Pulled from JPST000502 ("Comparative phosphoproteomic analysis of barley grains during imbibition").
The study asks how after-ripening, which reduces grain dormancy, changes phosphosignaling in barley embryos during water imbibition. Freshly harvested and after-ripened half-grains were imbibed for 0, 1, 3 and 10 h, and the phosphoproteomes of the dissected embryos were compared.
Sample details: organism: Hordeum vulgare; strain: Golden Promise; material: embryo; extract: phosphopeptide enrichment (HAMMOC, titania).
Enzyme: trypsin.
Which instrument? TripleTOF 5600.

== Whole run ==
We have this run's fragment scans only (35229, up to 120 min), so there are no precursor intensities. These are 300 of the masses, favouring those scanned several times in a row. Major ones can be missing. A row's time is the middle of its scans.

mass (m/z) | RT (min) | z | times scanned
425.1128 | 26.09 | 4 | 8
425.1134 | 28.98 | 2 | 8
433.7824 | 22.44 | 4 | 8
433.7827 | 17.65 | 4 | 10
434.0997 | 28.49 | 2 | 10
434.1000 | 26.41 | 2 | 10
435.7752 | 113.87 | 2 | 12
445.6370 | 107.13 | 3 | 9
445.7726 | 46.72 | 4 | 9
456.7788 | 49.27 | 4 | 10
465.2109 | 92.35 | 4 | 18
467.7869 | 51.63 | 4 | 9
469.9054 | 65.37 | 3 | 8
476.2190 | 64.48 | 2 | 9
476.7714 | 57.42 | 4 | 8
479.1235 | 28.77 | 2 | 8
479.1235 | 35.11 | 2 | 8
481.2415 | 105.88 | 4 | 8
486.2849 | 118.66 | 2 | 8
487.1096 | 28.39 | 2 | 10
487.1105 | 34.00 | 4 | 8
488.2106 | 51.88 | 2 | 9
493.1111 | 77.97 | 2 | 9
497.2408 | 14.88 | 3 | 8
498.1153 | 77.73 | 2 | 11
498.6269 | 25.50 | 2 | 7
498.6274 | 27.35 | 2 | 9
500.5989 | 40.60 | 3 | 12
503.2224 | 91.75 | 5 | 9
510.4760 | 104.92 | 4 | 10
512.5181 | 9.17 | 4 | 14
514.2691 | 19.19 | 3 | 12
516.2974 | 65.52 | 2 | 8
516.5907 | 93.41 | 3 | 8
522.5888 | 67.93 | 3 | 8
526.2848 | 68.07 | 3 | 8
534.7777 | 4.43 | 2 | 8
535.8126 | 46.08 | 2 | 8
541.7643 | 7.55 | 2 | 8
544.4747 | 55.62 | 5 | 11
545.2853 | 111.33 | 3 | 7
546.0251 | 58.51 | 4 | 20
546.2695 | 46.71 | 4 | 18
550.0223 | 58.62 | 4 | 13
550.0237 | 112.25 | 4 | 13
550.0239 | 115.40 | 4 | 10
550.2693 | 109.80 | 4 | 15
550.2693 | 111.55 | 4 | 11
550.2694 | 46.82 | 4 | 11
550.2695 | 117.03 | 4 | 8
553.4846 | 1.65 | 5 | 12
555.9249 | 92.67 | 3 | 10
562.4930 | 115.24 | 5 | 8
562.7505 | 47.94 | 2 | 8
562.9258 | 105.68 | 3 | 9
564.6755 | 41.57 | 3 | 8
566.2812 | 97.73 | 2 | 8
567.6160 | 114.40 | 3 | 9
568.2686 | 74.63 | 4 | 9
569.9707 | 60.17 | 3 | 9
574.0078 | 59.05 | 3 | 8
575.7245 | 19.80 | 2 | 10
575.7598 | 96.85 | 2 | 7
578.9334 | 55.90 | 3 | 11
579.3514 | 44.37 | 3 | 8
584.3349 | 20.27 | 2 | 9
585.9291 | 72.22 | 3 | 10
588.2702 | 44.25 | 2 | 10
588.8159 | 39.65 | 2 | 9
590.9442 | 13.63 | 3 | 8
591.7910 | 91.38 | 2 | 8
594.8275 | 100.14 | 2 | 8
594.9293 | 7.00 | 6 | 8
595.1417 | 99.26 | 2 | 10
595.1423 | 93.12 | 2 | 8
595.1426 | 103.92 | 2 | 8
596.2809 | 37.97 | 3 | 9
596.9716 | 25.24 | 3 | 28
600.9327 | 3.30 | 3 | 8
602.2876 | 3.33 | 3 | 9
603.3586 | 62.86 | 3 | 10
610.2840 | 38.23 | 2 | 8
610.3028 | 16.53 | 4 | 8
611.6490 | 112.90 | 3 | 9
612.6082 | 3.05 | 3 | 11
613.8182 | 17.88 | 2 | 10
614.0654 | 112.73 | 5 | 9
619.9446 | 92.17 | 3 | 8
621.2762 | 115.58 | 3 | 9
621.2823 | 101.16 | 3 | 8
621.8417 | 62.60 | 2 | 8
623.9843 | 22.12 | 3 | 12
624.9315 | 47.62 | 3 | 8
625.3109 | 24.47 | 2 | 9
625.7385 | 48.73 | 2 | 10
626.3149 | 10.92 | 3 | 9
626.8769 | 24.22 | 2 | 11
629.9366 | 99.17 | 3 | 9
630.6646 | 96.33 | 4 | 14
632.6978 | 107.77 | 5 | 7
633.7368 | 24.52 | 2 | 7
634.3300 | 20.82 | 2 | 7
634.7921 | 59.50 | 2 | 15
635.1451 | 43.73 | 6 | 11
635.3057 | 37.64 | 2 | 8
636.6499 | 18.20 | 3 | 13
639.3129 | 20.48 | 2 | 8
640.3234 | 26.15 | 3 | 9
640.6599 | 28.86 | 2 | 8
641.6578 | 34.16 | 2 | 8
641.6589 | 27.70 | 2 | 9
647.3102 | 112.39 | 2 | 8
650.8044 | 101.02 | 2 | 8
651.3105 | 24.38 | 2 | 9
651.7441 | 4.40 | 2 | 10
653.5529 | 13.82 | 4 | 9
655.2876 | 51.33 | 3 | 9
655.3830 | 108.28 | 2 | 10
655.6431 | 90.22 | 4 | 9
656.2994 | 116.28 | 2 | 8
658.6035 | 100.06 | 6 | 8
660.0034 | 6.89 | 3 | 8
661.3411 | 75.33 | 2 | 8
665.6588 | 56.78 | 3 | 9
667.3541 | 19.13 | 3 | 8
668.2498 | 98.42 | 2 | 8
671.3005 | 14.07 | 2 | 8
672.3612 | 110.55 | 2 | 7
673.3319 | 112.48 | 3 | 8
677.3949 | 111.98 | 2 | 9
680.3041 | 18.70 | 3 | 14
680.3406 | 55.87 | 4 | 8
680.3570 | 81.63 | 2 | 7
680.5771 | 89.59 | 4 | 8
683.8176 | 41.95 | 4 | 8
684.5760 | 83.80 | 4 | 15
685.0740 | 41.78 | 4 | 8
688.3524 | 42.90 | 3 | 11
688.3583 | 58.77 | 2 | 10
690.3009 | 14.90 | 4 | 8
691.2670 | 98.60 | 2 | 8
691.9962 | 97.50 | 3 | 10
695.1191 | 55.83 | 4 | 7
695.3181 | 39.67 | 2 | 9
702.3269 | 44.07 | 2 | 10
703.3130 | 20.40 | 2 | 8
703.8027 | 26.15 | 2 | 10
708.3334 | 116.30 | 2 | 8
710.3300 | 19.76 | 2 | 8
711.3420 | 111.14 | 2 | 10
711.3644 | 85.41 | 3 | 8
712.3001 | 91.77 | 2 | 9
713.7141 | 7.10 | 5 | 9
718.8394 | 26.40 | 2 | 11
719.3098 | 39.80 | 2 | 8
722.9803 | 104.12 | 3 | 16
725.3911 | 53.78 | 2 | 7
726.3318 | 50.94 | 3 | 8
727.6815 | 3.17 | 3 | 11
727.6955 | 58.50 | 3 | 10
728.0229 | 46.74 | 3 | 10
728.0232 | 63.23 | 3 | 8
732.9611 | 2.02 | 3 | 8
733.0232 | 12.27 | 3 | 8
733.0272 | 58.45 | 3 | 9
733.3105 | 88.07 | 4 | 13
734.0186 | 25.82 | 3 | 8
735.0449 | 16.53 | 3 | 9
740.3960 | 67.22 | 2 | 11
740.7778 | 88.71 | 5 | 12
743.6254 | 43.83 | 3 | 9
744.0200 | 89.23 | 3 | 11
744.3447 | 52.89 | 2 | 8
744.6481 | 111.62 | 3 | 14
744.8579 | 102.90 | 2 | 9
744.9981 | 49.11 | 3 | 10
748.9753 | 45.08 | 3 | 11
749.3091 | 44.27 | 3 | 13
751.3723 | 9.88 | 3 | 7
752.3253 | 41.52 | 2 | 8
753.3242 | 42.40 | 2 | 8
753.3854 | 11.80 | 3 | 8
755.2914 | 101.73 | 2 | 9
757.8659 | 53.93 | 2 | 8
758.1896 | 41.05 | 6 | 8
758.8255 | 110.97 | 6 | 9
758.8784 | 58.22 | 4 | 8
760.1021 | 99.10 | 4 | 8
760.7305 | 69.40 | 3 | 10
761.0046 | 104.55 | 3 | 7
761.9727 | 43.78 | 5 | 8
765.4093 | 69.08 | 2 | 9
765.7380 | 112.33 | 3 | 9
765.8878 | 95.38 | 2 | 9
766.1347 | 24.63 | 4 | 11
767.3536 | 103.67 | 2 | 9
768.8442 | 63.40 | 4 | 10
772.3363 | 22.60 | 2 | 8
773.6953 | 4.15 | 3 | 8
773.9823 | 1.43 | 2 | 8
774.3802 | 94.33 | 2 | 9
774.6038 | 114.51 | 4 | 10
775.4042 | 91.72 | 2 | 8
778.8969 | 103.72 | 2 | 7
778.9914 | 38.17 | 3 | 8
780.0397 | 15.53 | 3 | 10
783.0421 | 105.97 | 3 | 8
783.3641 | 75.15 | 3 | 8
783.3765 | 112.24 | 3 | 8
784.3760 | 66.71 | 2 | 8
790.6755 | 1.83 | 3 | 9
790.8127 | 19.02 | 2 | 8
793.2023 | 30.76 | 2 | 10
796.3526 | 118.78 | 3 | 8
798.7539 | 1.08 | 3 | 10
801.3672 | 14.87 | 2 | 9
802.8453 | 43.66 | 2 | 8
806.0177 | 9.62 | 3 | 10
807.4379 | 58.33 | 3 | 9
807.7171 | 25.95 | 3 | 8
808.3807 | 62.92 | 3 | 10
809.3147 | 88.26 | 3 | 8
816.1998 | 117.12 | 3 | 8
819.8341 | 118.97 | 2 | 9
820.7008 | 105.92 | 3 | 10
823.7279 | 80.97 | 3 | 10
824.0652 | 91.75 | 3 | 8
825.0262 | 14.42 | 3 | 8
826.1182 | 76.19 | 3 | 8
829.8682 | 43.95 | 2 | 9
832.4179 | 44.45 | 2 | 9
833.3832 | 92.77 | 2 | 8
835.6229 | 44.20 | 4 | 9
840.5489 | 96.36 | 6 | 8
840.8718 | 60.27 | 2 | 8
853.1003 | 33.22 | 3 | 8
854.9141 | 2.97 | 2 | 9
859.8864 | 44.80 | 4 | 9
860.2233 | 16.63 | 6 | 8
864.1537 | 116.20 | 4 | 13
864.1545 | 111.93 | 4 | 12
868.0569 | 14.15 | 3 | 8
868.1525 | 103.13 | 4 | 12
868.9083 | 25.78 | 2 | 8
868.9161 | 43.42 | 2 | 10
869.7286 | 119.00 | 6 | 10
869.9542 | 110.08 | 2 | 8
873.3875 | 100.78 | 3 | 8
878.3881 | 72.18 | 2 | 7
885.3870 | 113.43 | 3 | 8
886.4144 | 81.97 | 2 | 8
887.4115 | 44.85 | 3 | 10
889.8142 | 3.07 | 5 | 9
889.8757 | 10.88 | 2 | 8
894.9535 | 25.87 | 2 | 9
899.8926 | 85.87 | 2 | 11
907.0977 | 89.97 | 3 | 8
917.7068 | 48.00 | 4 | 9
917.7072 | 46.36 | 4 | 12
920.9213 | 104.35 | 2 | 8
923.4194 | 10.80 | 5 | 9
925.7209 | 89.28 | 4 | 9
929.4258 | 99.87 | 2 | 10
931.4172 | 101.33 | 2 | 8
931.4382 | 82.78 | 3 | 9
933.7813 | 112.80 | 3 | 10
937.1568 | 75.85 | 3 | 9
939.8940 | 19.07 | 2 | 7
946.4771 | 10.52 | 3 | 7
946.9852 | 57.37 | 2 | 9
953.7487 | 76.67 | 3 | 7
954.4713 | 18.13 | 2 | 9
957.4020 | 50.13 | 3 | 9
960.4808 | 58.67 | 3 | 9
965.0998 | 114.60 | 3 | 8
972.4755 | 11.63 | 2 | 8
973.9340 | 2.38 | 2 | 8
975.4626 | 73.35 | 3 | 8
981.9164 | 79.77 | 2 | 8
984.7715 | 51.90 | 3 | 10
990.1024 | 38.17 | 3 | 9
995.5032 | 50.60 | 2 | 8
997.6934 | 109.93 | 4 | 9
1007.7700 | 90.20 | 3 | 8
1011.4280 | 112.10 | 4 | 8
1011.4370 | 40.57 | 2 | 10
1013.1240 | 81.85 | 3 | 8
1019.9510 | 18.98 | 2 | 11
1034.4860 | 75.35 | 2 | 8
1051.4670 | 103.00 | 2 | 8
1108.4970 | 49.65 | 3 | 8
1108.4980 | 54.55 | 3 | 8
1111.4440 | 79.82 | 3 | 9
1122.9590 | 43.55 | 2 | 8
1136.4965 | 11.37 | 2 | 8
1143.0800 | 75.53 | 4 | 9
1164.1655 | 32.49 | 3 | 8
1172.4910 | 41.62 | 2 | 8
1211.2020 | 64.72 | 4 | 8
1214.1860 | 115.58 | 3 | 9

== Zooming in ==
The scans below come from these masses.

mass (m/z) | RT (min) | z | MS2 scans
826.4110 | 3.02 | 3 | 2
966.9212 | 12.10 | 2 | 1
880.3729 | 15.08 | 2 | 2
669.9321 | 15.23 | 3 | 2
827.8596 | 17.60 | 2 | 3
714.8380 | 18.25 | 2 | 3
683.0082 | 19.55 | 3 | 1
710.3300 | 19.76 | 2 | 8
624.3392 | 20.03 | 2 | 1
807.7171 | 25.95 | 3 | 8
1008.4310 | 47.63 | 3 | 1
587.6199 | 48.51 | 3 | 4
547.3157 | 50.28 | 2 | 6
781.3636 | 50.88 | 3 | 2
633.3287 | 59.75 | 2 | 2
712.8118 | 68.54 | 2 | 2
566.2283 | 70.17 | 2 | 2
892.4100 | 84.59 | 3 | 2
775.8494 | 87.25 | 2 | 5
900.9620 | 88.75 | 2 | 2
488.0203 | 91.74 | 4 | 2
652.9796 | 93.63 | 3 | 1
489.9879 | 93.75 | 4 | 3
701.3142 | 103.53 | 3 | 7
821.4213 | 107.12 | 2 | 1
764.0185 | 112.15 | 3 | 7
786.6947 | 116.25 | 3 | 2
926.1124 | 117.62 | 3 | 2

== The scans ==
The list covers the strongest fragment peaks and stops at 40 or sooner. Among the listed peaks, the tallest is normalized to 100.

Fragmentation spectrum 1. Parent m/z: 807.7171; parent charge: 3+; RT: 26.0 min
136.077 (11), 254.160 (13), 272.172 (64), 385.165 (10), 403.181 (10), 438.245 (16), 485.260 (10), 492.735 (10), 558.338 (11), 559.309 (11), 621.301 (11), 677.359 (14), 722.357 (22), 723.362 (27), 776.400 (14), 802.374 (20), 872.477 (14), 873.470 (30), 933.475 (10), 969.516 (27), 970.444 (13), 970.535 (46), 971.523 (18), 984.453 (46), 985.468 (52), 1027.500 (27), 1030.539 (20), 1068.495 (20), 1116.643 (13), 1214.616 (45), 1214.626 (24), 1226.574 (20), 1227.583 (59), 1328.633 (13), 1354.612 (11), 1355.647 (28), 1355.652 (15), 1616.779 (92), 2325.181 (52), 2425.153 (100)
Fragment annotation:
m/z 272.172: y2
m/z 970.444: y8
m/z 254.160: b2
m/z 722.357: b8
m/z 984.453: b10
m/z 492.735: b10^2+
m/z 1226.574: b12
m/z 438.245: y4-H3PO4
m/z 872.477: y8-H3PO4
m/z 969.516: y9-H3PO4
m/z 485.260: y9-H3PO4^2+
Interpretation: PRPAAGGDFDIEQPPVHTPS[Phospho]PR - 0.90

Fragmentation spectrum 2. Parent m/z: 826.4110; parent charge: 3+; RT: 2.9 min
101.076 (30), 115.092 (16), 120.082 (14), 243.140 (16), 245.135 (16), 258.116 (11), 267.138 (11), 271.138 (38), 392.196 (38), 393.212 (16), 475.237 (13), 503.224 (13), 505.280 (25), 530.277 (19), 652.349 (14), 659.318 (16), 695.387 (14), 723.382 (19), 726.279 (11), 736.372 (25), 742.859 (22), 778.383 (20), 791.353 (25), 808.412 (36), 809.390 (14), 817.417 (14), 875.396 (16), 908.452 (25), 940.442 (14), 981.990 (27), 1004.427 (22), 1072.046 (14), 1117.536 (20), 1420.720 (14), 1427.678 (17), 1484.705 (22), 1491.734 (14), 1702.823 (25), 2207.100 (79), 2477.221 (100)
Fragment annotation:
m/z 393.212: y3
m/z 530.277: y4
m/z 659.318: y5
m/z 875.396: y7
m/z 1004.427: y8
m/z 1117.536: y9
m/z 1427.678: y12
m/z 1484.705: y13
m/z 742.859: y13^2+
m/z 778.383: y14^2+
m/z 1702.823: y15
m/z 908.452: y16^2+
m/z 981.990: y17^2+
m/z 2207.100: y19
m/z 736.372: y19^3+
m/z 271.138: b3
m/z 940.442: y8-CH4SO
m/z 2477.221: parent
m/z 392.196: internal-PFF
m/z 505.280: internal-PFFL
m/z 652.349: internal-PFFLF
m/z 120.082: immonium F
Interpretation: AAQPFFLFAGPNVIESEEHVM[Oxidation]K - 0.99

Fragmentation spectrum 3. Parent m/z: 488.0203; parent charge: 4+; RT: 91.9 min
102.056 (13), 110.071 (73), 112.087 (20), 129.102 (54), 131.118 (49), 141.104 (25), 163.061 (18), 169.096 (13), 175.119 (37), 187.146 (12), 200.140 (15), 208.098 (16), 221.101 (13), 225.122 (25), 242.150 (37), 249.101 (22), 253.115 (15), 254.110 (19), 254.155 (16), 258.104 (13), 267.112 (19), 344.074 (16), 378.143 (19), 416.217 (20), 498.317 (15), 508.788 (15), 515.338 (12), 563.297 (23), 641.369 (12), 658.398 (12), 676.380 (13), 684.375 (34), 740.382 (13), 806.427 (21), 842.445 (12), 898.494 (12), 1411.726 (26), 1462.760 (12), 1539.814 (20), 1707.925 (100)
Fragment annotation:
m/z 175.119: y1
m/z 515.338: y4
m/z 508.788: y9^2+
m/z 1411.726: y12
m/z 1539.814: y13
m/z 1707.925: y15
m/z 242.150: b2
m/z 498.317: y4-NH3
m/z 684.375: y6-NH3
m/z 898.494: y8-NH3
m/z 225.122: b2-NH3
m/z 141.104: internal-PA-CO
m/z 169.096: internal-PA
m/z 200.140: internal-AK
m/z 102.056: immonium E
m/z 110.071: immonium H
m/z 112.087: immonium R-NH3
Interpretation: IQPAKEEHTTLGEALRR - 0.90

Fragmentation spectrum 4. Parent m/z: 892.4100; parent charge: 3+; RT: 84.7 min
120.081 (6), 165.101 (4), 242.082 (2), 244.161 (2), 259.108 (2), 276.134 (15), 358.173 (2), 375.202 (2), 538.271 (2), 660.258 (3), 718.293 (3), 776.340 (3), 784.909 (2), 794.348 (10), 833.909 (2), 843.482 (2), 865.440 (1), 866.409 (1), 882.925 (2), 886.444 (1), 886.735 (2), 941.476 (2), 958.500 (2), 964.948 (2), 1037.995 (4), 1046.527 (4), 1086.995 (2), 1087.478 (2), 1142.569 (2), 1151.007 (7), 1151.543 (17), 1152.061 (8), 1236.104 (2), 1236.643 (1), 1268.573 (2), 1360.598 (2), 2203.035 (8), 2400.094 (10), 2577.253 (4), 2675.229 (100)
Fragment annotation:
m/z 244.161: y2
m/z 941.476: y7
m/z 1268.573: y10
m/z 833.909: y13^2+
m/z 964.948: y15^2+
m/z 1086.995: y17^2+
m/z 1151.007: y19^2+
m/z 2400.094: y20
m/z 276.134: b2
m/z 375.202: b3
m/z 843.482: y7-H3PO4
m/z 958.500: y8-H3PO4
m/z 784.909: y13-H3PO4^2+
m/z 1037.995: y17-H3PO4^2+
m/z 2203.035: y19-H3PO4
m/z 1151.543: y20-H3PO4^2+
m/z 259.108: b2-NH3
m/z 358.173: b3-NH3
m/z 886.735: parent-NH3^3+
m/z 2675.229: parent
m/z 120.081: immonium F
Interpretation: FQVGAEDFDERIPDDFVRQS[Phospho]PK - 0.90

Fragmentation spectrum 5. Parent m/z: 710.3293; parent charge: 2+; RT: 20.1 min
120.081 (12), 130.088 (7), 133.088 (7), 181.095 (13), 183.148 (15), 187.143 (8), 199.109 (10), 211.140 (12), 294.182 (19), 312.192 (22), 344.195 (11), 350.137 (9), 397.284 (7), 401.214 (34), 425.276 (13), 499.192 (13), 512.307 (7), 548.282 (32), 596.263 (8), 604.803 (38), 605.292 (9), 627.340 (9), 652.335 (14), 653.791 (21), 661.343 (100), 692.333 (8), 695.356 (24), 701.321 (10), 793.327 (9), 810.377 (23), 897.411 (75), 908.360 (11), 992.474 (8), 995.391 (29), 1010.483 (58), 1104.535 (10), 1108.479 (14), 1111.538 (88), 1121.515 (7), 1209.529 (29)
Fragment annotation:
m/z 499.192: y5
m/z 793.327: y7
m/z 908.360: y8
m/z 995.391: y9
m/z 1108.479: y10
m/z 1209.529: y11
m/z 653.791: y12^2+
m/z 312.192: b3
m/z 425.276: b4
m/z 512.307: b5
m/z 627.340: b6
m/z 130.088: y1-NH3
m/z 344.195: y4-H3PO4
m/z 401.214: y5-H3PO4
m/z 548.282: y6-H3PO4
m/z 695.356: y7-H3PO4
m/z 810.377: y8-H3PO4
m/z 897.411: y9-H3PO4
m/z 1010.483: y10-H3PO4
m/z 1111.538: y11-H3PO4
m/z 596.263: y11-H2O^2+
m/z 604.803: y12-H3PO4^2+
m/z 294.182: b3-H2O
m/z 1104.535: b11-H3PO4
m/z 183.148: a2
m/z 397.284: a4
m/z 661.343: parent-H3PO4^2+
m/z 701.321: parent-H2O^2+
m/z 199.109: internal-PT
m/z 350.137: internal-SDF
m/z 120.081: immonium F
Interpretation: LPTLSDFFGGS[Phospho]AK - 0.99

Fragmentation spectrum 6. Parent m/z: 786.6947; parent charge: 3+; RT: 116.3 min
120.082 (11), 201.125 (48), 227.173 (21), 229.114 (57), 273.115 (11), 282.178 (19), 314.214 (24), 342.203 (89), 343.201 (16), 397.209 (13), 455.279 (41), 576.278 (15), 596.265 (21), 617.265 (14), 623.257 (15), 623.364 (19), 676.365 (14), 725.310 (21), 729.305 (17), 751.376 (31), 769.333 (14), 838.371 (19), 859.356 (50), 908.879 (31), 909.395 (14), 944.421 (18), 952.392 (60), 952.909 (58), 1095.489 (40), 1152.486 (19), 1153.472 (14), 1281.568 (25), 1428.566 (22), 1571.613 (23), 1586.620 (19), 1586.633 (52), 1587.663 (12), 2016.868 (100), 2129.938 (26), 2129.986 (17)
Fragment annotation:
m/z 725.310: y4
m/z 838.371: y5
m/z 1095.489: y7
m/z 1281.568: y9
m/z 1428.566: y10
m/z 1586.633: y12
m/z 859.356: y13^2+
m/z 908.879: y14^2+
m/z 952.392: y15^2+
m/z 2016.868: y16
m/z 2129.938: y17
m/z 229.114: b2
m/z 342.203: b3
m/z 455.279: b4
m/z 623.364: b6-H2O
m/z 201.125: a2
m/z 314.214: a3
m/z 227.173: internal-LI
Interpretation: DLILSVMSAM[Oxidation]GEEQIC[Glutathione]AVK - 0.70 / DLILSVM[Oxidation]SAMGEEQIC[Glutathione]AVK - 0.15
The peaks do not settle the modification site.

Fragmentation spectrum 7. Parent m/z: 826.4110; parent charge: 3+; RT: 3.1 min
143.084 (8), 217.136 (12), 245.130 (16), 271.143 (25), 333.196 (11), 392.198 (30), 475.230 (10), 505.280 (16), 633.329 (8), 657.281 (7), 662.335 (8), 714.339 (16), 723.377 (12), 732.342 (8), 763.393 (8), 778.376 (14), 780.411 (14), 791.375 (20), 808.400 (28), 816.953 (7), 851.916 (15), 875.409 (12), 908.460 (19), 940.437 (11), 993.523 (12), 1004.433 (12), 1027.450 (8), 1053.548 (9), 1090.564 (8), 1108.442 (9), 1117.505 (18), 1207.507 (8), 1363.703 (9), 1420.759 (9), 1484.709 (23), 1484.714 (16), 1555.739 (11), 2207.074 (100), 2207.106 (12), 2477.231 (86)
The same precursor as scan 2 and at about the same time. Shared peaks include that scan's b3, y7, y8, y13, y14^2+, y16^2+ and y19.
Fragment annotation:
m/z 875.409: y7
m/z 1004.433: y8
m/z 1117.505: y9
m/z 714.339: y12^2+
m/z 1484.709: y13
m/z 1555.739: y14
m/z 778.376: y14^2+
m/z 851.916: y15^2+
m/z 908.460: y16^2+
m/z 2207.074: y19
m/z 143.084: b2
m/z 271.143: b3
m/z 662.335: b6
m/z 993.523: b9
m/z 940.437: y8-CH4SO
m/z 2477.231: parent
m/z 217.136: internal-PF-CO
m/z 245.130: internal-PF
m/z 392.198: internal-PFF
m/z 505.280: internal-PFFL
Interpretation: AAQPFFLFAGPNVIESEEHVM[Oxidation]K - 0.90

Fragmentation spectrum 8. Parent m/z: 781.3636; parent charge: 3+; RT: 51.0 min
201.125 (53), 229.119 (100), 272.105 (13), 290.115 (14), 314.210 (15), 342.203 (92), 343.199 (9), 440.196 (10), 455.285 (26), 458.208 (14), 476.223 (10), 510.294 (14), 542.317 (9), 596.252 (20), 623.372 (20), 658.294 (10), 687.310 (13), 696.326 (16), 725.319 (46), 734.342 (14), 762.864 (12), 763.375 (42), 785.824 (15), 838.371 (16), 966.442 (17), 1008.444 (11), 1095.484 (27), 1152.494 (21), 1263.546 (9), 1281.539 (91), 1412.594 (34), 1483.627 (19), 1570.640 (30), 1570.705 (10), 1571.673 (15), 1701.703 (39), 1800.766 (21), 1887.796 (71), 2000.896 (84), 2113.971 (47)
Fragment annotation:
m/z 838.371: y5
m/z 966.442: y6
m/z 1095.484: y7
m/z 1281.539: y9
m/z 1412.594: y10
m/z 1483.627: y11
m/z 1570.640: y12
m/z 785.824: y12^2+
m/z 1701.703: y13
m/z 1800.766: y14
m/z 1887.796: y15
m/z 2000.896: y16
m/z 2113.971: y17
m/z 229.119: b2
m/z 342.203: b3
m/z 455.285: b4
m/z 542.317: b5
m/z 1263.546: y9-H2O
m/z 623.372: b6-H2O
m/z 201.125: a2
m/z 314.210: a3
m/z 272.105: internal-MSA-H2O
m/z 290.115: internal-MSA
Interpretation: DLILSVMSAMGEEQIC[Glutathione]AVK - 0.85

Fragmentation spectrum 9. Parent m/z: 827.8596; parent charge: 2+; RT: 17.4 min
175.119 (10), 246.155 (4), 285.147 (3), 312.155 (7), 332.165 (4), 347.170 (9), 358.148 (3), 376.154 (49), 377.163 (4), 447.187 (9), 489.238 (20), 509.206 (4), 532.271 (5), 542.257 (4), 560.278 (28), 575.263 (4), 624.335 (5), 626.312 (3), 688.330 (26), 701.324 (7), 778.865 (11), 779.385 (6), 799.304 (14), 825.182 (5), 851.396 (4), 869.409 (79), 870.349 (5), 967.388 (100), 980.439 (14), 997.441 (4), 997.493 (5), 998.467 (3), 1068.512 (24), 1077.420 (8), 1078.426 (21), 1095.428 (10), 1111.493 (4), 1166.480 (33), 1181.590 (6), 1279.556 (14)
Fragment annotation:
m/z 175.119: y1
m/z 347.170: y3
m/z 799.304: y7
m/z 870.349: y8
m/z 967.388: y9
m/z 1095.428: y10
m/z 1166.480: y11
m/z 1279.556: y12
m/z 376.154: b3
m/z 489.238: b4
m/z 560.278: b5
m/z 688.330: b6
m/z 701.324: y7-H3PO4
m/z 869.409: y9-H3PO4
m/z 1077.420: y10-H2O
m/z 1078.426: y10-NH3
m/z 1068.512: y11-H3PO4
m/z 1181.590: y12-H3PO4
m/z 312.155: b3-CH4SO
m/z 358.148: b3-H2O
m/z 542.257: b5-H2O
m/z 624.335: b6-CH4SO
m/z 1111.493: b11-H3PO4
m/z 778.865: parent-H3PO4^2+
m/z 332.165: internal-M[Oxidation]IA
Interpretation: DLM[Oxidation]IAQPAGS[Phospho]EVGDR - 0.99

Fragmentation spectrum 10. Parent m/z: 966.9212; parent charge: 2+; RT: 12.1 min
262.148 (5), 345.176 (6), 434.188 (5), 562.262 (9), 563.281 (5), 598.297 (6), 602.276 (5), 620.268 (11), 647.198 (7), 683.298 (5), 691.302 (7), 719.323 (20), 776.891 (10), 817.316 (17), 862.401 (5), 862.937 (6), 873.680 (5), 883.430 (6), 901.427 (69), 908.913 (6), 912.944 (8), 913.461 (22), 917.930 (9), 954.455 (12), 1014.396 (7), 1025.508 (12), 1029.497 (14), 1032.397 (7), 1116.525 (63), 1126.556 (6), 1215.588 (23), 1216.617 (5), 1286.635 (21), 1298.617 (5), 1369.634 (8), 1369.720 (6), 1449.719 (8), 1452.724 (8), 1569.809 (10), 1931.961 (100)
Fragment annotation:
m/z 262.148: y2
m/z 562.262: y6
m/z 691.302: y7
m/z 901.427: y9
m/z 1029.497: y10
m/z 1116.525: y11
m/z 1215.588: y12
m/z 1286.635: y13
m/z 1449.719: y14
m/z 647.198: b5
m/z 817.316: b7
m/z 1032.397: b9
m/z 883.430: y9-H2O
m/z 620.268: b6-H3PO4
m/z 719.323: b7-H3PO4
m/z 1014.396: b9-H2O
m/z 917.930: parent-H3PO4^2+
Interpretation: SS[Phospho]TQYAVSQPLEGAGDSR - 0.40 / SST[Phospho]QYAVSQPLEGAGDSR - 0.40 / S[Phospho]STQYAVSQPLEGAGDSR - 0.15
The peaks do not settle the modification site.

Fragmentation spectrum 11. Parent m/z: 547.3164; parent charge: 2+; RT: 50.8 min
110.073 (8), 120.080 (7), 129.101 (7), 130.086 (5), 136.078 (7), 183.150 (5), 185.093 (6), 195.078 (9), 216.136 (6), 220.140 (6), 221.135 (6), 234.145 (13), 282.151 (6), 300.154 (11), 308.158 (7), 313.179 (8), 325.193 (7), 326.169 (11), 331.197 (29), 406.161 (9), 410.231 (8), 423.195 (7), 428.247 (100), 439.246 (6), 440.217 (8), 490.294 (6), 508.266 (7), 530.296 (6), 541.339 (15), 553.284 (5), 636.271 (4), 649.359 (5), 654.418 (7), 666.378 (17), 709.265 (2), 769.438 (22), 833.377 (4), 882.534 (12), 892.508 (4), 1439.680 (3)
Fragment annotation:
m/z 234.145: y2
m/z 331.197: y3
m/z 428.247: y4
m/z 541.339: y5
m/z 654.418: y6
m/z 769.438: y7
m/z 882.534: y8
m/z 490.294: y9^2+
m/z 325.193: b3
m/z 440.217: b4
m/z 666.378: b6
m/z 129.101: y1-H2O
m/z 130.086: y1-NH3
m/z 216.136: y2-H2O
m/z 195.078: b2-NH3
m/z 308.158: b3-NH3
m/z 423.195: b4-NH3
m/z 649.359: b6-NH3
m/z 185.093: internal-PS
m/z 326.169: internal-PLD
Interpretation: NPLDLLPPSK - 0.99

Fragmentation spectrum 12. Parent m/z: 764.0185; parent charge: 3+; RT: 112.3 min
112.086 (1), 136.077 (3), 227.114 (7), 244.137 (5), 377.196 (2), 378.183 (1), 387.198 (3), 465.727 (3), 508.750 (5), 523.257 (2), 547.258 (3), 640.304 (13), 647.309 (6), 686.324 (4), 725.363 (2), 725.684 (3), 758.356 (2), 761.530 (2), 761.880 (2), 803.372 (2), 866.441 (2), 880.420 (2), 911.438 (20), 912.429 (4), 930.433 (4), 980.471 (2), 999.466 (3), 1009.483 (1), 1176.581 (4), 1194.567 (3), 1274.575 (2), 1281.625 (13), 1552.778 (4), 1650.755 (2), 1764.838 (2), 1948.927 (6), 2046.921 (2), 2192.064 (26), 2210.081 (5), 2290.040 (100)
Fragment annotation:
m/z 523.257: y5
m/z 686.324: y6
m/z 911.438: y8
m/z 1274.575: y11
m/z 1650.755: y14
m/z 2046.921: y18
m/z 244.137: b2
m/z 640.304: b6
m/z 803.372: b7
m/z 508.750: b9^2+
m/z 377.196: y3-H2O
m/z 378.183: y3-NH3
m/z 980.471: y9-H3PO4
m/z 1176.581: y11-H3PO4
m/z 1552.778: y14-H3PO4
m/z 1764.838: y16-H3PO4
m/z 1948.927: y18-H3PO4
m/z 227.114: b2-NH3
m/z 999.466: b9-NH3
m/z 1281.625: b12-H3PO4
m/z 1009.483: b19-H3PO4^2+
m/z 758.356: parent-NH3^3+
m/z 2290.040: parent
m/z 112.086: immonium R-NH3
m/z 136.077: immonium Y
Interpretation: SRPSPDYGRPVS[Phospho]PQYGAYGR - 0.99

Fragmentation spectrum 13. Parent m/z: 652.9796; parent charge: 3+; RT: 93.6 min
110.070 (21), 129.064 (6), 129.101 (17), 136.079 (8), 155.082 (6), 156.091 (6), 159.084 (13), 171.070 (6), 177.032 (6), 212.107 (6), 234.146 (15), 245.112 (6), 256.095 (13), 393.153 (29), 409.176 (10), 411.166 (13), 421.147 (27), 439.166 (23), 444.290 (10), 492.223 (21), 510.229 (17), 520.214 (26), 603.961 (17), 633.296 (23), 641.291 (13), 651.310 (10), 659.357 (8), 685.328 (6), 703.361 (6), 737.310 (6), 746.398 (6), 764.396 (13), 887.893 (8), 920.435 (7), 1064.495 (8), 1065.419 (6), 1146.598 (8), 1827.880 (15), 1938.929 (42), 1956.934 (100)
Fragment annotation:
m/z 234.146: y2
m/z 444.290: y4
m/z 1827.880: y14
m/z 439.166: b4
m/z 651.310: b6
m/z 764.396: b7
m/z 129.101: y1-H2O
m/z 421.147: b4-H2O
m/z 520.214: b5-H2O
m/z 633.296: b6-H2O
m/z 746.398: b7-H2O
m/z 411.166: a4
m/z 1956.934: parent
m/z 110.070: immonium H
Interpretation: EGDHVIIGQC[Glutathione]RPLSK - 0.35

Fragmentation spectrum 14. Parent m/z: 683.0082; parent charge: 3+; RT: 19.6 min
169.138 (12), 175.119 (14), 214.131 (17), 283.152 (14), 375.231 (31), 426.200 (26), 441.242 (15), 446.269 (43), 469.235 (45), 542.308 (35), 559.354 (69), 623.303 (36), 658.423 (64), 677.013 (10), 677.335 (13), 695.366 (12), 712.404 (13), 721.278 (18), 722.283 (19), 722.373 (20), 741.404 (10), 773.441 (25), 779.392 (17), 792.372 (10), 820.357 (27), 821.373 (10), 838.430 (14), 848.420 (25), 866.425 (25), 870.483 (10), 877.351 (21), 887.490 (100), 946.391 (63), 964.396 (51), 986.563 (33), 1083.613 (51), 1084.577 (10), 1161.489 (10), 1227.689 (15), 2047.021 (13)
Fragment annotation:
m/z 175.119: y1
m/z 375.231: y3
m/z 446.269: y4
m/z 559.354: y5
m/z 658.423: y6
m/z 773.441: y7
m/z 887.490: y8
m/z 986.563: y9
m/z 1083.613: y10
m/z 542.308: y10^2+
m/z 1227.689: y12
m/z 214.131: b2
m/z 721.278: b6
m/z 820.357: b7
m/z 964.396: b9
m/z 870.483: y8-NH3
m/z 283.152: b3-H3PO4
m/z 469.235: b4-H3PO4
m/z 623.303: b6-H3PO4
m/z 722.373: b7-H3PO4
m/z 779.392: b8-H3PO4
m/z 866.425: b9-H3PO4
m/z 946.391: b9-H2O
m/z 792.372: b15-H2O^2+
m/z 677.013: parent-H2O^3+
m/z 677.335: parent-NH3^3+
m/z 426.200: internal-PVND
Interpretation: RGS[Phospho]WPGVGSPVNDVLASLR - 0.99

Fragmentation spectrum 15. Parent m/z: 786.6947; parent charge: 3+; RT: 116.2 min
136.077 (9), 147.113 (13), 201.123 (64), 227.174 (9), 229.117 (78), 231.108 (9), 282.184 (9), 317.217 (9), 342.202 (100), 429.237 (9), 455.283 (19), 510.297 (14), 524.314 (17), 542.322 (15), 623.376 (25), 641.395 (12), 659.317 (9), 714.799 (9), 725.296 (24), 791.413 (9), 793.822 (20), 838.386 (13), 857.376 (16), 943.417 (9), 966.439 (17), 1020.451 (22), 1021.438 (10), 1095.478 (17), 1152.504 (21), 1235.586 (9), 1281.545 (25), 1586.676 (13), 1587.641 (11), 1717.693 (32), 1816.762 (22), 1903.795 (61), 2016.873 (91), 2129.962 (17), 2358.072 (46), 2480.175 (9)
Compared with scan 8, the neutral mass is about 15.99 Da heavier. Recurring here: that scan's b2, b3, b4, b5, y5, y6, y7 and y9. Shifted by that mass, divided by the ion's charge: scan 8's y12^2+ to 793.822, y13 to 1717.693, y14 to 1816.762, y15 to 1903.795, y16 to 2016.873.
Fragment annotation:
m/z 147.113: y1
m/z 317.217: y3
m/z 725.296: y4
m/z 838.386: y5
m/z 966.439: y6
m/z 1095.478: y7
m/z 1281.545: y9
m/z 714.799: y10^2+
m/z 793.822: y12^2+
m/z 1717.693: y13
m/z 1816.762: y14
m/z 1903.795: y15
m/z 2016.873: y16
m/z 2129.962: y17
m/z 229.117: b2
m/z 342.202: b3
m/z 455.283: b4
m/z 542.322: b5
m/z 641.395: b6
m/z 524.314: b5-H2O
m/z 623.376: b6-H2O
m/z 201.123: a2
m/z 2358.072: parent
m/z 227.174: internal-LI
Interpretation: DLILSVMSAM[Oxidation]GEEQIC[Glutathione]AVK - 0.90

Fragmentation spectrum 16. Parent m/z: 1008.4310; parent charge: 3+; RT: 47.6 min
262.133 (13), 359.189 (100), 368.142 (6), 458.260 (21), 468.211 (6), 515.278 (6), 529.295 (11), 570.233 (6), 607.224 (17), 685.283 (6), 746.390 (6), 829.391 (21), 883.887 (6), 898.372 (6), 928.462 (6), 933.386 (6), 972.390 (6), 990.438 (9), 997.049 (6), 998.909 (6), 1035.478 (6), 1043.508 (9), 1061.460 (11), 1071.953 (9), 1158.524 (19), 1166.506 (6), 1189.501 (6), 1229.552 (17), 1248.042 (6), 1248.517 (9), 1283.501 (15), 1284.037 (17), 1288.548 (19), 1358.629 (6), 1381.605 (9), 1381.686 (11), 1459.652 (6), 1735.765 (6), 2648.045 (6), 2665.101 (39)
Fragment annotation:
m/z 359.189: y3
m/z 458.260: y4
m/z 529.295: y5
m/z 829.391: y8
m/z 928.462: y9
m/z 1043.508: y10
m/z 1158.524: y11
m/z 1229.552: y12
m/z 1358.629: y13
m/z 1459.652: y14
m/z 1735.765: y16
m/z 607.224: b5
m/z 1189.501: b10
m/z 1288.548: b11
m/z 933.386: b16^2+
m/z 1283.501: b23^2+
m/z 2665.101: b24
m/z 1381.605: b25^2+
m/z 2648.045: b24-NH3
Interpretation: RDS[Phospho]PAPINEEVEM[Oxidation]TEADDVDNAAVPDK - 0.99

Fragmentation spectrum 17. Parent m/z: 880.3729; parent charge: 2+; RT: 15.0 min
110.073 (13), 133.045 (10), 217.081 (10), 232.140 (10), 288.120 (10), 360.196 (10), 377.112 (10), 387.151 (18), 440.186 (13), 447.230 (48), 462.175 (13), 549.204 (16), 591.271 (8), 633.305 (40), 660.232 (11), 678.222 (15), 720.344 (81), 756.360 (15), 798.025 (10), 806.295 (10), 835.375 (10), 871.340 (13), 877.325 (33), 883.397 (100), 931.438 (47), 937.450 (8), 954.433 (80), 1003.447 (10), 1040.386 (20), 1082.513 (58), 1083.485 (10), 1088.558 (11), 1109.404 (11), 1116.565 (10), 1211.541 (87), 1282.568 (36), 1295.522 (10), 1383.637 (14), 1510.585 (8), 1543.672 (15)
Fragment annotation:
m/z 232.140: y2
m/z 360.196: y3
m/z 447.230: y4
m/z 633.305: y5
m/z 720.344: y6
m/z 883.397: y7
m/z 954.433: y8
m/z 1082.513: y9
m/z 1211.541: y10
m/z 1282.568: y11
m/z 1383.637: y12
m/z 1543.672: y13
m/z 217.081: b2
m/z 377.112: b3
m/z 549.204: b5
m/z 806.295: b7
m/z 877.325: b8
m/z 1040.386: b9
m/z 660.232: b6-H2O
m/z 1109.404: b10-H2O
m/z 1295.522: b11-H2O
m/z 1510.585: b13-H2O
Interpretation: SEC[Carbamidomethyl]TAEQAYSWSQGR - 0.99

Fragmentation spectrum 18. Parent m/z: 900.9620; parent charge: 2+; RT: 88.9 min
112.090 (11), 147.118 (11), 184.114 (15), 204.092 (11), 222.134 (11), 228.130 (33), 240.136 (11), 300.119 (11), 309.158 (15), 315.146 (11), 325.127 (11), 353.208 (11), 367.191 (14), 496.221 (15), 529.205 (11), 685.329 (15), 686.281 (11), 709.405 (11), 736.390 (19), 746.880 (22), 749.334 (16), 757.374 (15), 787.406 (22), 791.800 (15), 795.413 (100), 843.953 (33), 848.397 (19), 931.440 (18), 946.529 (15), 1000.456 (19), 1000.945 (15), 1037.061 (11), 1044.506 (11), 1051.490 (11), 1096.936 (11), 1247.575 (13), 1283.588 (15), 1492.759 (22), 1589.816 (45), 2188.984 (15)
Fragment annotation:
m/z 367.191: y3
m/z 757.374: y6
m/z 1492.759: y13
m/z 746.880: y13^2+
m/z 1589.816: y14
m/z 795.413: y14^2+
m/z 843.953: y15^2+
m/z 309.158: b3
m/z 931.440: b9
Interpretation: NPPPPEGIEIIYNYGK - 0.90

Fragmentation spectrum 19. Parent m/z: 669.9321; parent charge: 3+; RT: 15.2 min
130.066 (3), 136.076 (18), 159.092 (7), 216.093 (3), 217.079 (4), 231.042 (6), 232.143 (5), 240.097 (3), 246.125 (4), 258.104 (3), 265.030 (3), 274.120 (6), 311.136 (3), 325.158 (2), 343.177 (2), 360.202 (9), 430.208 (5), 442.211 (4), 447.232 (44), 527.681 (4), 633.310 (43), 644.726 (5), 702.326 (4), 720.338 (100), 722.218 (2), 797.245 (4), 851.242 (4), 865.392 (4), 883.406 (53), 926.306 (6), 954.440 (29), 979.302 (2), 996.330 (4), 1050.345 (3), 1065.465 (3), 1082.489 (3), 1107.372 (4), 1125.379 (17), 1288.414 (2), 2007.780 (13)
Against scan 17, the neutral mass is about 248.04 Da heavier. Recurring here: scan 17's y2, y3, y4, y5, y6, y7, y8 and y9. Shifted by that mass: that scan's b5 to 797.245, b8 to 1125.379.
Fragment annotation:
m/z 232.143: y2
m/z 360.202: y3
m/z 447.232: y4
m/z 633.310: y5
m/z 720.338: y6
m/z 883.406: y7
m/z 442.211: y7^2+
m/z 954.440: y8
m/z 1082.489: y9
m/z 217.079: b2
m/z 797.245: b5
m/z 1125.379: b8
m/z 343.177: y3-NH3
m/z 430.208: y4-NH3
m/z 702.326: y6-H2O
m/z 865.392: y7-H2O
m/z 1065.465: y9-NH3
m/z 1107.372: b8-H2O
m/z 2007.780: parent
m/z 246.125: internal-SW-CO
m/z 274.120: internal-SW
m/z 136.076: immonium Y
m/z 159.092: immonium W
Interpretation: SEC[Glutathione]TAEQAYSWSQGR - 0.85

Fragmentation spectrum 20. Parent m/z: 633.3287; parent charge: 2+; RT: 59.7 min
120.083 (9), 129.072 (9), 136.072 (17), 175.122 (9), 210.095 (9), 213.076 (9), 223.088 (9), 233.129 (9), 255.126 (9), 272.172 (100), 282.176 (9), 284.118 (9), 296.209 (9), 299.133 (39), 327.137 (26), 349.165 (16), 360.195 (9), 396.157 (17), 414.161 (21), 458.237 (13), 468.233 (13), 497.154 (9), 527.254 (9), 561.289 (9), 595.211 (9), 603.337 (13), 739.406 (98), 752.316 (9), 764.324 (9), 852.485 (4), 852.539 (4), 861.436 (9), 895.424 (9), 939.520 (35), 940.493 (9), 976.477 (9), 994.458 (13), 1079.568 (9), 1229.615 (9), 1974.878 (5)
Fragment annotation:
m/z 175.122: y1
m/z 272.172: y2
m/z 458.237: y4
m/z 739.406: y7
m/z 852.485: y8
m/z 939.520: y9
m/z 327.137: b2
m/z 414.161: b3
m/z 527.254: b4
m/z 396.157: b3-H2O
m/z 861.436: b8-H2O
m/z 976.477: b9-H2O
m/z 299.133: a2
Interpretation: YYSLPALADPR - 0.99

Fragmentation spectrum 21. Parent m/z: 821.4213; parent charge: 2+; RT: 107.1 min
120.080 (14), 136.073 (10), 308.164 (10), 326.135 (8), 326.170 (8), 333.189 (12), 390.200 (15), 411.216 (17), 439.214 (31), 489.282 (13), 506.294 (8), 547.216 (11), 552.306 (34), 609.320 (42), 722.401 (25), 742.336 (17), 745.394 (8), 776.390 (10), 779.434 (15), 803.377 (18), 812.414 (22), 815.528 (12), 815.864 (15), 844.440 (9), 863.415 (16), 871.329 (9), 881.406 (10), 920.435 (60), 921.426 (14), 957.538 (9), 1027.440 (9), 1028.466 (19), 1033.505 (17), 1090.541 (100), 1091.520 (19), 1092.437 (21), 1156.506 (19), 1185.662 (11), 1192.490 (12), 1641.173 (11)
Fragment annotation:
m/z 390.200: y3
m/z 776.390: y7
m/z 863.415: y8
m/z 920.435: y9
m/z 1033.505: y10
m/z 1090.541: y11
m/z 326.135: b3
m/z 439.214: b4
m/z 552.306: b5
m/z 609.320: b6
m/z 722.401: b7
m/z 779.434: b8
m/z 812.414: parent-H2O^2+
Interpretation: [Gln->pyro-Glu]-QVDLIGLGSGSELDQK - 0.99

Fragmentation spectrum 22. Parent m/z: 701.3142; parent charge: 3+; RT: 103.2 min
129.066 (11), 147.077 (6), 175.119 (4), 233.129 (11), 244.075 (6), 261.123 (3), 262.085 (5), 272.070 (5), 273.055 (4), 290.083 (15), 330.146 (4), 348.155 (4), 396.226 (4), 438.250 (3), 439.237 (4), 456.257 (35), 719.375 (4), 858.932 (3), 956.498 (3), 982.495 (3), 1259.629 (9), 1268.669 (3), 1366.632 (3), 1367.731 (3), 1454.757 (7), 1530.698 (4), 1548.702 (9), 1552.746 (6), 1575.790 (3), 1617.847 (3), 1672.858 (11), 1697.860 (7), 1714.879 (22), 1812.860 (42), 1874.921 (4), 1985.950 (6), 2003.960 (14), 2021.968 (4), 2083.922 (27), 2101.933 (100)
Fragment annotation:
m/z 175.119: y1
m/z 456.257: y4
m/z 1366.632: y12
m/z 1552.746: y14
m/z 1812.860: y16
m/z 290.083: b2
m/z 438.250: y4-H2O
m/z 439.237: y4-NH3
m/z 1268.669: y12-H3PO4
m/z 1367.731: y13-H3PO4
m/z 1454.757: y14-H3PO4
m/z 1617.847: y15-H3PO4
m/z 1714.879: y16-H3PO4
m/z 1874.921: y17-H3PO4
m/z 272.070: b2-H2O
m/z 1548.702: b14-H3PO4
m/z 262.085: a2
m/z 2101.933: parent
m/z 233.129: internal-PY-CO
m/z 261.123: internal-PY
m/z 330.146: internal-PYS-H2O
m/z 348.155: internal-PYS
Interpretation: EC[Carbamidomethyl]PYSVGGRPGRYS[Phospho]PPSR - 0.90

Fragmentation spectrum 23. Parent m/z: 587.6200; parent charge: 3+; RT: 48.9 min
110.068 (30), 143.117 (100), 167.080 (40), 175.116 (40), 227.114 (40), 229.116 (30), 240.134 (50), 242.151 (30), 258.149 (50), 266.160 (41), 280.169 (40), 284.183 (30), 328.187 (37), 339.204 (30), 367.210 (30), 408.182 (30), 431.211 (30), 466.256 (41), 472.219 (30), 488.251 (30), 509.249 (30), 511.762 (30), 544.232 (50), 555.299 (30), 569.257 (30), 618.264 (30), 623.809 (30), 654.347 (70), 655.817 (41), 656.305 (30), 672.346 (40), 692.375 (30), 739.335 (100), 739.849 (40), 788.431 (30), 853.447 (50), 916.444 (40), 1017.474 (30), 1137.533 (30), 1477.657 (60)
Fragment annotation:
m/z 431.211: y3
m/z 672.346: y5
m/z 916.444: y7
m/z 1017.474: y8
m/z 509.249: y8^2+
m/z 739.335: y12^2+
m/z 1477.657: b13
m/z 266.160: y2-H2O
m/z 367.210: y3-CH4SO
m/z 143.117: a2
Interpretation: GLIPS[Phospho]PVTPM[Oxidation]QIM[Oxidation]HK - 0.90

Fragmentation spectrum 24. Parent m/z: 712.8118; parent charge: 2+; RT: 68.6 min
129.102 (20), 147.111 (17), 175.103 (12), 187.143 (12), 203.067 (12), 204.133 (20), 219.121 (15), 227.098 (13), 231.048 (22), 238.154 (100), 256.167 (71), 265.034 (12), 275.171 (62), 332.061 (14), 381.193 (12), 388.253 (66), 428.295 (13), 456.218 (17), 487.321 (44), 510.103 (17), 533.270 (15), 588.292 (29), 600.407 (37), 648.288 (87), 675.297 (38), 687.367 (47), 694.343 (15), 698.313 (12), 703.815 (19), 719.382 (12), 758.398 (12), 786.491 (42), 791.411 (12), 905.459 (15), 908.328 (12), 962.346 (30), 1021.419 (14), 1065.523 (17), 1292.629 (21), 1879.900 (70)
Fragment annotation:
m/z 147.111: y1
m/z 204.133: y2
m/z 275.171: y3
m/z 388.253: y4
m/z 487.321: y5
m/z 600.407: y6
m/z 786.491: y7
m/z 129.102: y1-H2O
m/z 203.067: a2
m/z 703.815: parent-H2O^2+
Interpretation: DDC[Glutathione]WLVIAGK - 0.90

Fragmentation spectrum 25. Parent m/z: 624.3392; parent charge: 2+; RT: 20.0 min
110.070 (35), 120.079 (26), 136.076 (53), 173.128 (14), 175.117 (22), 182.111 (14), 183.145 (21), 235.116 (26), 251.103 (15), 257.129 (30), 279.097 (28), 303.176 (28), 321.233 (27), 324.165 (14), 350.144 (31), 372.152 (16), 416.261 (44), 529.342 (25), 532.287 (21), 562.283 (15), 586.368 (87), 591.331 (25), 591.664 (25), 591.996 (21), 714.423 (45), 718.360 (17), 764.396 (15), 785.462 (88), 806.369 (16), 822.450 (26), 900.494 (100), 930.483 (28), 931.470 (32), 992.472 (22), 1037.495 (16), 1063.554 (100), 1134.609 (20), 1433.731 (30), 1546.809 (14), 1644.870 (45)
Fragment annotation:
m/z 175.117: y1
m/z 303.176: y2
m/z 416.261: y3
m/z 529.342: y4
m/z 586.368: y5
m/z 714.423: y6
m/z 785.462: y7
m/z 900.494: y8
m/z 1063.554: y9
m/z 532.287: y9^2+
m/z 1134.609: y10
m/z 251.103: internal-YD-CO
m/z 279.097: internal-YD
m/z 372.152: internal-DAQG
m/z 136.076: immonium Y
Interpretation: LAYDAQGIIQR - 0.99

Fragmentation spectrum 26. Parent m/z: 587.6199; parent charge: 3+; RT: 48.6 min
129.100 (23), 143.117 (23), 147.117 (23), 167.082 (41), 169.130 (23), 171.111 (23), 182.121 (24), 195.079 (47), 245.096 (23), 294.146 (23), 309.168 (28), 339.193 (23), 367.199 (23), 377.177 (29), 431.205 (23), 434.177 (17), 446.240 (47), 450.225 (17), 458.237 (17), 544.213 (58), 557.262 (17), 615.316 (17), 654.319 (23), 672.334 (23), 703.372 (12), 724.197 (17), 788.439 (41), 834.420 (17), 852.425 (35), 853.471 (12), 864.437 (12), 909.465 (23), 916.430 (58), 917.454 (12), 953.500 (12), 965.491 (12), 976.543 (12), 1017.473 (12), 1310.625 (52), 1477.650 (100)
The same precursor as scan 23 and at about the same time. Recurring here: scan 23's y3, y7 and y8.
Fragment annotation:
m/z 431.205: y3
m/z 916.430: y7
m/z 1017.473: y8
m/z 1477.650: y12
m/z 171.111: b2
m/z 129.100: y1-H2O
m/z 143.117: a2
Interpretation: GLIPS[Phospho]PVTPM[Oxidation]QIM[Oxidation]HK - 0.85

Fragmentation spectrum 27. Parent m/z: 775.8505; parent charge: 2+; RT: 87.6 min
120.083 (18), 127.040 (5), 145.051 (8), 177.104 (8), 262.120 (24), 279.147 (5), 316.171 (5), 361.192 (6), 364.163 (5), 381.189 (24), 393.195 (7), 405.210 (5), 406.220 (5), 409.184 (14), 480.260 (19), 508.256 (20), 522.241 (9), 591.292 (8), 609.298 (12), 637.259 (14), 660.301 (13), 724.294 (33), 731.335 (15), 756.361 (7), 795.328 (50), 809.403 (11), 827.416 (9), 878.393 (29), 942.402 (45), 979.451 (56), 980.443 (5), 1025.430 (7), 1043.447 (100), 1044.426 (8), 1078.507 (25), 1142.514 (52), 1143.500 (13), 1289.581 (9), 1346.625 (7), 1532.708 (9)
Fragment annotation:
m/z 393.195: y3
m/z 522.241: y4
m/z 637.259: y5
m/z 724.294: y6
m/z 795.328: y7
m/z 942.402: y8
m/z 1043.447: y9
m/z 1142.514: y10
m/z 1289.581: y11
m/z 1346.625: y12
m/z 262.120: b3
m/z 409.184: b4
m/z 508.256: b5
m/z 609.298: b6
m/z 756.361: b7
m/z 827.416: b8
m/z 731.335: y7-CH4SO
m/z 979.451: y9-CH4SO
m/z 1025.430: y9-H2O
m/z 591.292: b6-H2O
m/z 809.403: b8-H2O
m/z 177.104: a2
m/z 480.260: a5
m/z 120.083: immonium F
Interpretation: GFGFVTFASDEAM[Oxidation]R - 0.99

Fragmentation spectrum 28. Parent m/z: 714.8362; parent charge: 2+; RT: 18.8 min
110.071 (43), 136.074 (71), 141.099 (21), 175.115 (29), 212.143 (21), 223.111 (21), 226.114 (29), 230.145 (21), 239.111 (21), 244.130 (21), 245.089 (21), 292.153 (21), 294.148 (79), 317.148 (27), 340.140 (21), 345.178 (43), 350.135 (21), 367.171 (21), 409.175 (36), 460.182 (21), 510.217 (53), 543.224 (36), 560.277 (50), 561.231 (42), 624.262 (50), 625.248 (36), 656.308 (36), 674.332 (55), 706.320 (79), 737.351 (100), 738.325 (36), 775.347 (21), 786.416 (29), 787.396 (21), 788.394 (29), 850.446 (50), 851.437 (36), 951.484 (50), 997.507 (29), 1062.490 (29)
Fragment annotation:
m/z 294.148: y2
m/z 409.175: y3
m/z 510.217: y4
m/z 624.262: y5
m/z 737.351: y6
m/z 850.446: y7
m/z 951.484: y8
m/z 350.135: b3
m/z 345.178: y3-CH4SO
m/z 460.182: b4-H2O
m/z 561.231: b5-H2O
m/z 787.396: b7-H2O
m/z 706.320: parent-NH3^2+
m/z 136.074: immonium Y
Interpretation: EGYQTLLNTDM[Oxidation]K - 0.99

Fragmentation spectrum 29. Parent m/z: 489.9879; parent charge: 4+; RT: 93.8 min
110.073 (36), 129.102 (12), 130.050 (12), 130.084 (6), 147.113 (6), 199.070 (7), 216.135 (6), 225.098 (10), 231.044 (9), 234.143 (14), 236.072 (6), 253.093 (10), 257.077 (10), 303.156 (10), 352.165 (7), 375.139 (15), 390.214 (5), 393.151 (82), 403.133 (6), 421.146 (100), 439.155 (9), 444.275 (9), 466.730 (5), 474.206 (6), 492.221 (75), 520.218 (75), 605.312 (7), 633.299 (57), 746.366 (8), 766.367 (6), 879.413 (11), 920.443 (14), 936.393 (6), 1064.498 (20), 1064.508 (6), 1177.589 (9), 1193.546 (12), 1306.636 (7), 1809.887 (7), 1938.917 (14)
Fragment annotation:
m/z 147.113: y1
m/z 234.143: y2
m/z 444.275: y4
m/z 1193.546: y8
m/z 1306.636: y9
m/z 439.155: b4
m/z 129.102: y1-H2O
m/z 130.084: y1-NH3
m/z 216.135: y2-H2O
m/z 1809.887: y14-H2O
m/z 421.146: b4-H2O
m/z 520.218: b5-H2O
m/z 633.299: b6-H2O
m/z 466.730: b9-NH3^2+
m/z 225.098: internal-DH-CO
m/z 253.093: internal-DH
m/z 110.073: immonium H
Interpretation: EGDHVIIGQC[Glutathione]RPLSK - 0.35

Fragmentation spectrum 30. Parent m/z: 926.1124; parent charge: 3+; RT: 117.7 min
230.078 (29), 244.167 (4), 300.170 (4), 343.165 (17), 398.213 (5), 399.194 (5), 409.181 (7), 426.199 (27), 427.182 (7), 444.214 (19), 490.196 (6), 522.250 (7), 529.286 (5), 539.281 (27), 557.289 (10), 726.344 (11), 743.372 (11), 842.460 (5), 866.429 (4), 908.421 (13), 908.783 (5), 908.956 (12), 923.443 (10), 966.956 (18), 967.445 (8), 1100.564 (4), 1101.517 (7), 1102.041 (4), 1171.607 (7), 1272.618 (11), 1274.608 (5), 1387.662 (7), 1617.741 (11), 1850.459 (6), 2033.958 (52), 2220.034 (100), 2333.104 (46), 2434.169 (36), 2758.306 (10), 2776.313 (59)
Fragment annotation:
m/z 244.167: y2
m/z 842.460: y7
m/z 1100.564: y9
m/z 1171.607: y10
m/z 1272.618: y11
m/z 1387.662: y12
m/z 1617.741: y14
m/z 923.443: y16^2+
m/z 966.956: y17^2+
m/z 2033.958: y18
m/z 2220.034: y19
m/z 2434.169: y21
m/z 230.078: b2
m/z 343.165: b3
m/z 444.214: b4
m/z 557.289: b5
m/z 743.372: b6
m/z 2333.104: b20
m/z 1101.517: y19-H2O^2+
m/z 426.199: b4-H2O
m/z 427.182: b4-NH3
m/z 539.281: b5-H2O
m/z 726.344: b6-NH3
m/z 2776.313: parent
m/z 300.170: internal-LW
m/z 490.196: internal-WTSD
Interpretation: DNLTLWTSDITEDTAEEEIREAPK - 0.99

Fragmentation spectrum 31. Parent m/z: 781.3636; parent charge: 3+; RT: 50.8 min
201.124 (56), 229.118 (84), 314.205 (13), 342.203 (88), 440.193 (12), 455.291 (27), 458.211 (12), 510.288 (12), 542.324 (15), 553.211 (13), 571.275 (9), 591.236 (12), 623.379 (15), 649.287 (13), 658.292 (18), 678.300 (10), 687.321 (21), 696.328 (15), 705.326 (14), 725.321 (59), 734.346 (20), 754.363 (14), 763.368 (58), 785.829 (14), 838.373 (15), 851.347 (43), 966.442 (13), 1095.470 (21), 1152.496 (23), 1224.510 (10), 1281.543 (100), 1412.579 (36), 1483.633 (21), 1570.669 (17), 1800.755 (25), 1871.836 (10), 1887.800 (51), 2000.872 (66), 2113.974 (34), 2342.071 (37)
Same precursor as scan 8 and at about the same time. The peaks in common include that scan's y10, y11, y12, y12^2+, y14, y15, y16 and y17.
Fragment annotation:
m/z 838.373: y5
m/z 966.442: y6
m/z 1095.470: y7
m/z 1224.510: y8
m/z 1281.543: y9
m/z 1412.579: y10
m/z 1483.633: y11
m/z 1570.669: y12
m/z 785.829: y12^2+
m/z 851.347: y13^2+
m/z 1800.755: y14
m/z 1887.800: y15
m/z 2000.872: y16
m/z 2113.974: y17
m/z 705.326: y17^3+
m/z 229.118: b2
m/z 342.203: b3
m/z 455.291: b4
m/z 542.324: b5
m/z 623.379: b6-H2O
m/z 201.124: a2
m/z 314.205: a3
m/z 2342.071: parent
Interpretation: DLILSVMSAMGEEQIC[Glutathione]AVK - 0.85

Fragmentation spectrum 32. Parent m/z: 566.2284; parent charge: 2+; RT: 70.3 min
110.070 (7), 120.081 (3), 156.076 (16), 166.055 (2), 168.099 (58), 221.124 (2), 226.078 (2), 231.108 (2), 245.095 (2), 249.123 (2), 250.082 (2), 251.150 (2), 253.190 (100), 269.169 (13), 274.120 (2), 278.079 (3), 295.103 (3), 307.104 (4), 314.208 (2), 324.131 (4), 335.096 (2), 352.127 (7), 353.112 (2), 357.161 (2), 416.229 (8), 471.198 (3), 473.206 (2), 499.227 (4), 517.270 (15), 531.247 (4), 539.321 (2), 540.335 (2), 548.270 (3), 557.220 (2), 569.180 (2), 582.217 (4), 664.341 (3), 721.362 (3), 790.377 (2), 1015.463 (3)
Fragment annotation:
m/z 156.076: y1
m/z 416.229: y3
m/z 517.270: y4
m/z 664.341: y5
m/z 721.362: y6
m/z 251.150: y2-H2O
m/z 790.377: y7-H3PO4
m/z 226.078: b2-H2O
m/z 557.220: parent-H2O^2+
m/z 110.070: immonium H
m/z 120.081: immonium F
Interpretation: ENS[Phospho]GFTFLH - 0.99

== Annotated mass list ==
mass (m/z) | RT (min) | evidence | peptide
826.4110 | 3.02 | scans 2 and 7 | AAQPFFLFAGPNVIESEEHVM[Oxidation]K
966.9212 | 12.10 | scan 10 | SS[Phospho]TQYAVSQPLEGAGDSR (site uncertain)
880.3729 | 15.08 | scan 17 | SEC[Carbamidomethyl]TAEQAYSWSQGR
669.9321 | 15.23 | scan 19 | SEC[Glutathione]TAEQAYSWSQGR
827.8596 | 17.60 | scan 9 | DLM[Oxidation]IAQPAGS[Phospho]EVGDR
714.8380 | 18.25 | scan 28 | EGYQTLLNTDM[Oxidation]K
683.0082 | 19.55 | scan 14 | RGS[Phospho]WPGVGSPVNDVLASLR
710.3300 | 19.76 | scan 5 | LPTLSDFFGGS[Phospho]AK
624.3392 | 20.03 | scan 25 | LAYDAQGIIQR
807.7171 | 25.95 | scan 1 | PRPAAGGDFDIEQPPVHTPS[Phospho]PR
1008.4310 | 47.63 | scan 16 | RDS[Phospho]PAPINEEVEM[Oxidation]TEADDVDNAAVPDK
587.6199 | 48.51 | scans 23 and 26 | GLIPS[Phospho]PVTPM[Oxidation]QIM[Oxidation]HK
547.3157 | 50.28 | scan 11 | NPLDLLPPSK
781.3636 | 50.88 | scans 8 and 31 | DLILSVMSAMGEEQIC[Glutathione]AVK
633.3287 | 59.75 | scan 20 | YYSLPALADPR
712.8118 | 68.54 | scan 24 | DDC[Glutathione]WLVIAGK
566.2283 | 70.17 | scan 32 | ENS[Phospho]GFTFLH
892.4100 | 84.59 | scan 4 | FQVGAEDFDERIPDDFVRQS[Phospho]PK
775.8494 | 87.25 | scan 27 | GFGFVTFASDEAM[Oxidation]R
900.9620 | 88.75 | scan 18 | NPPPPEGIEIIYNYGK
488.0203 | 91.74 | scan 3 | IQPAKEEHTTLGEALRR
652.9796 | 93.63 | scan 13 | EGDHVIIGQC[Glutathione]RPLSK (only a guess)
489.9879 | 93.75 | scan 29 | EGDHVIIGQC[Glutathione]RPLSK (only a guess)
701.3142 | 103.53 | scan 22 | EC[Carbamidomethyl]PYSVGGRPGRYS[Phospho]PPSR
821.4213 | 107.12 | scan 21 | [Gln->pyro-Glu]-QVDLIGLGSGSELDQK
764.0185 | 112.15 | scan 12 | SRPSPDYGRPVS[Phospho]PQYGAYGR
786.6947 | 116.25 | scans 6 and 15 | DLILSVMSAM[Oxidation]GEEQIC[Glutathione]AVK
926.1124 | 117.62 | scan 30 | DNLTLWTSDITEDTAEEEIREAPK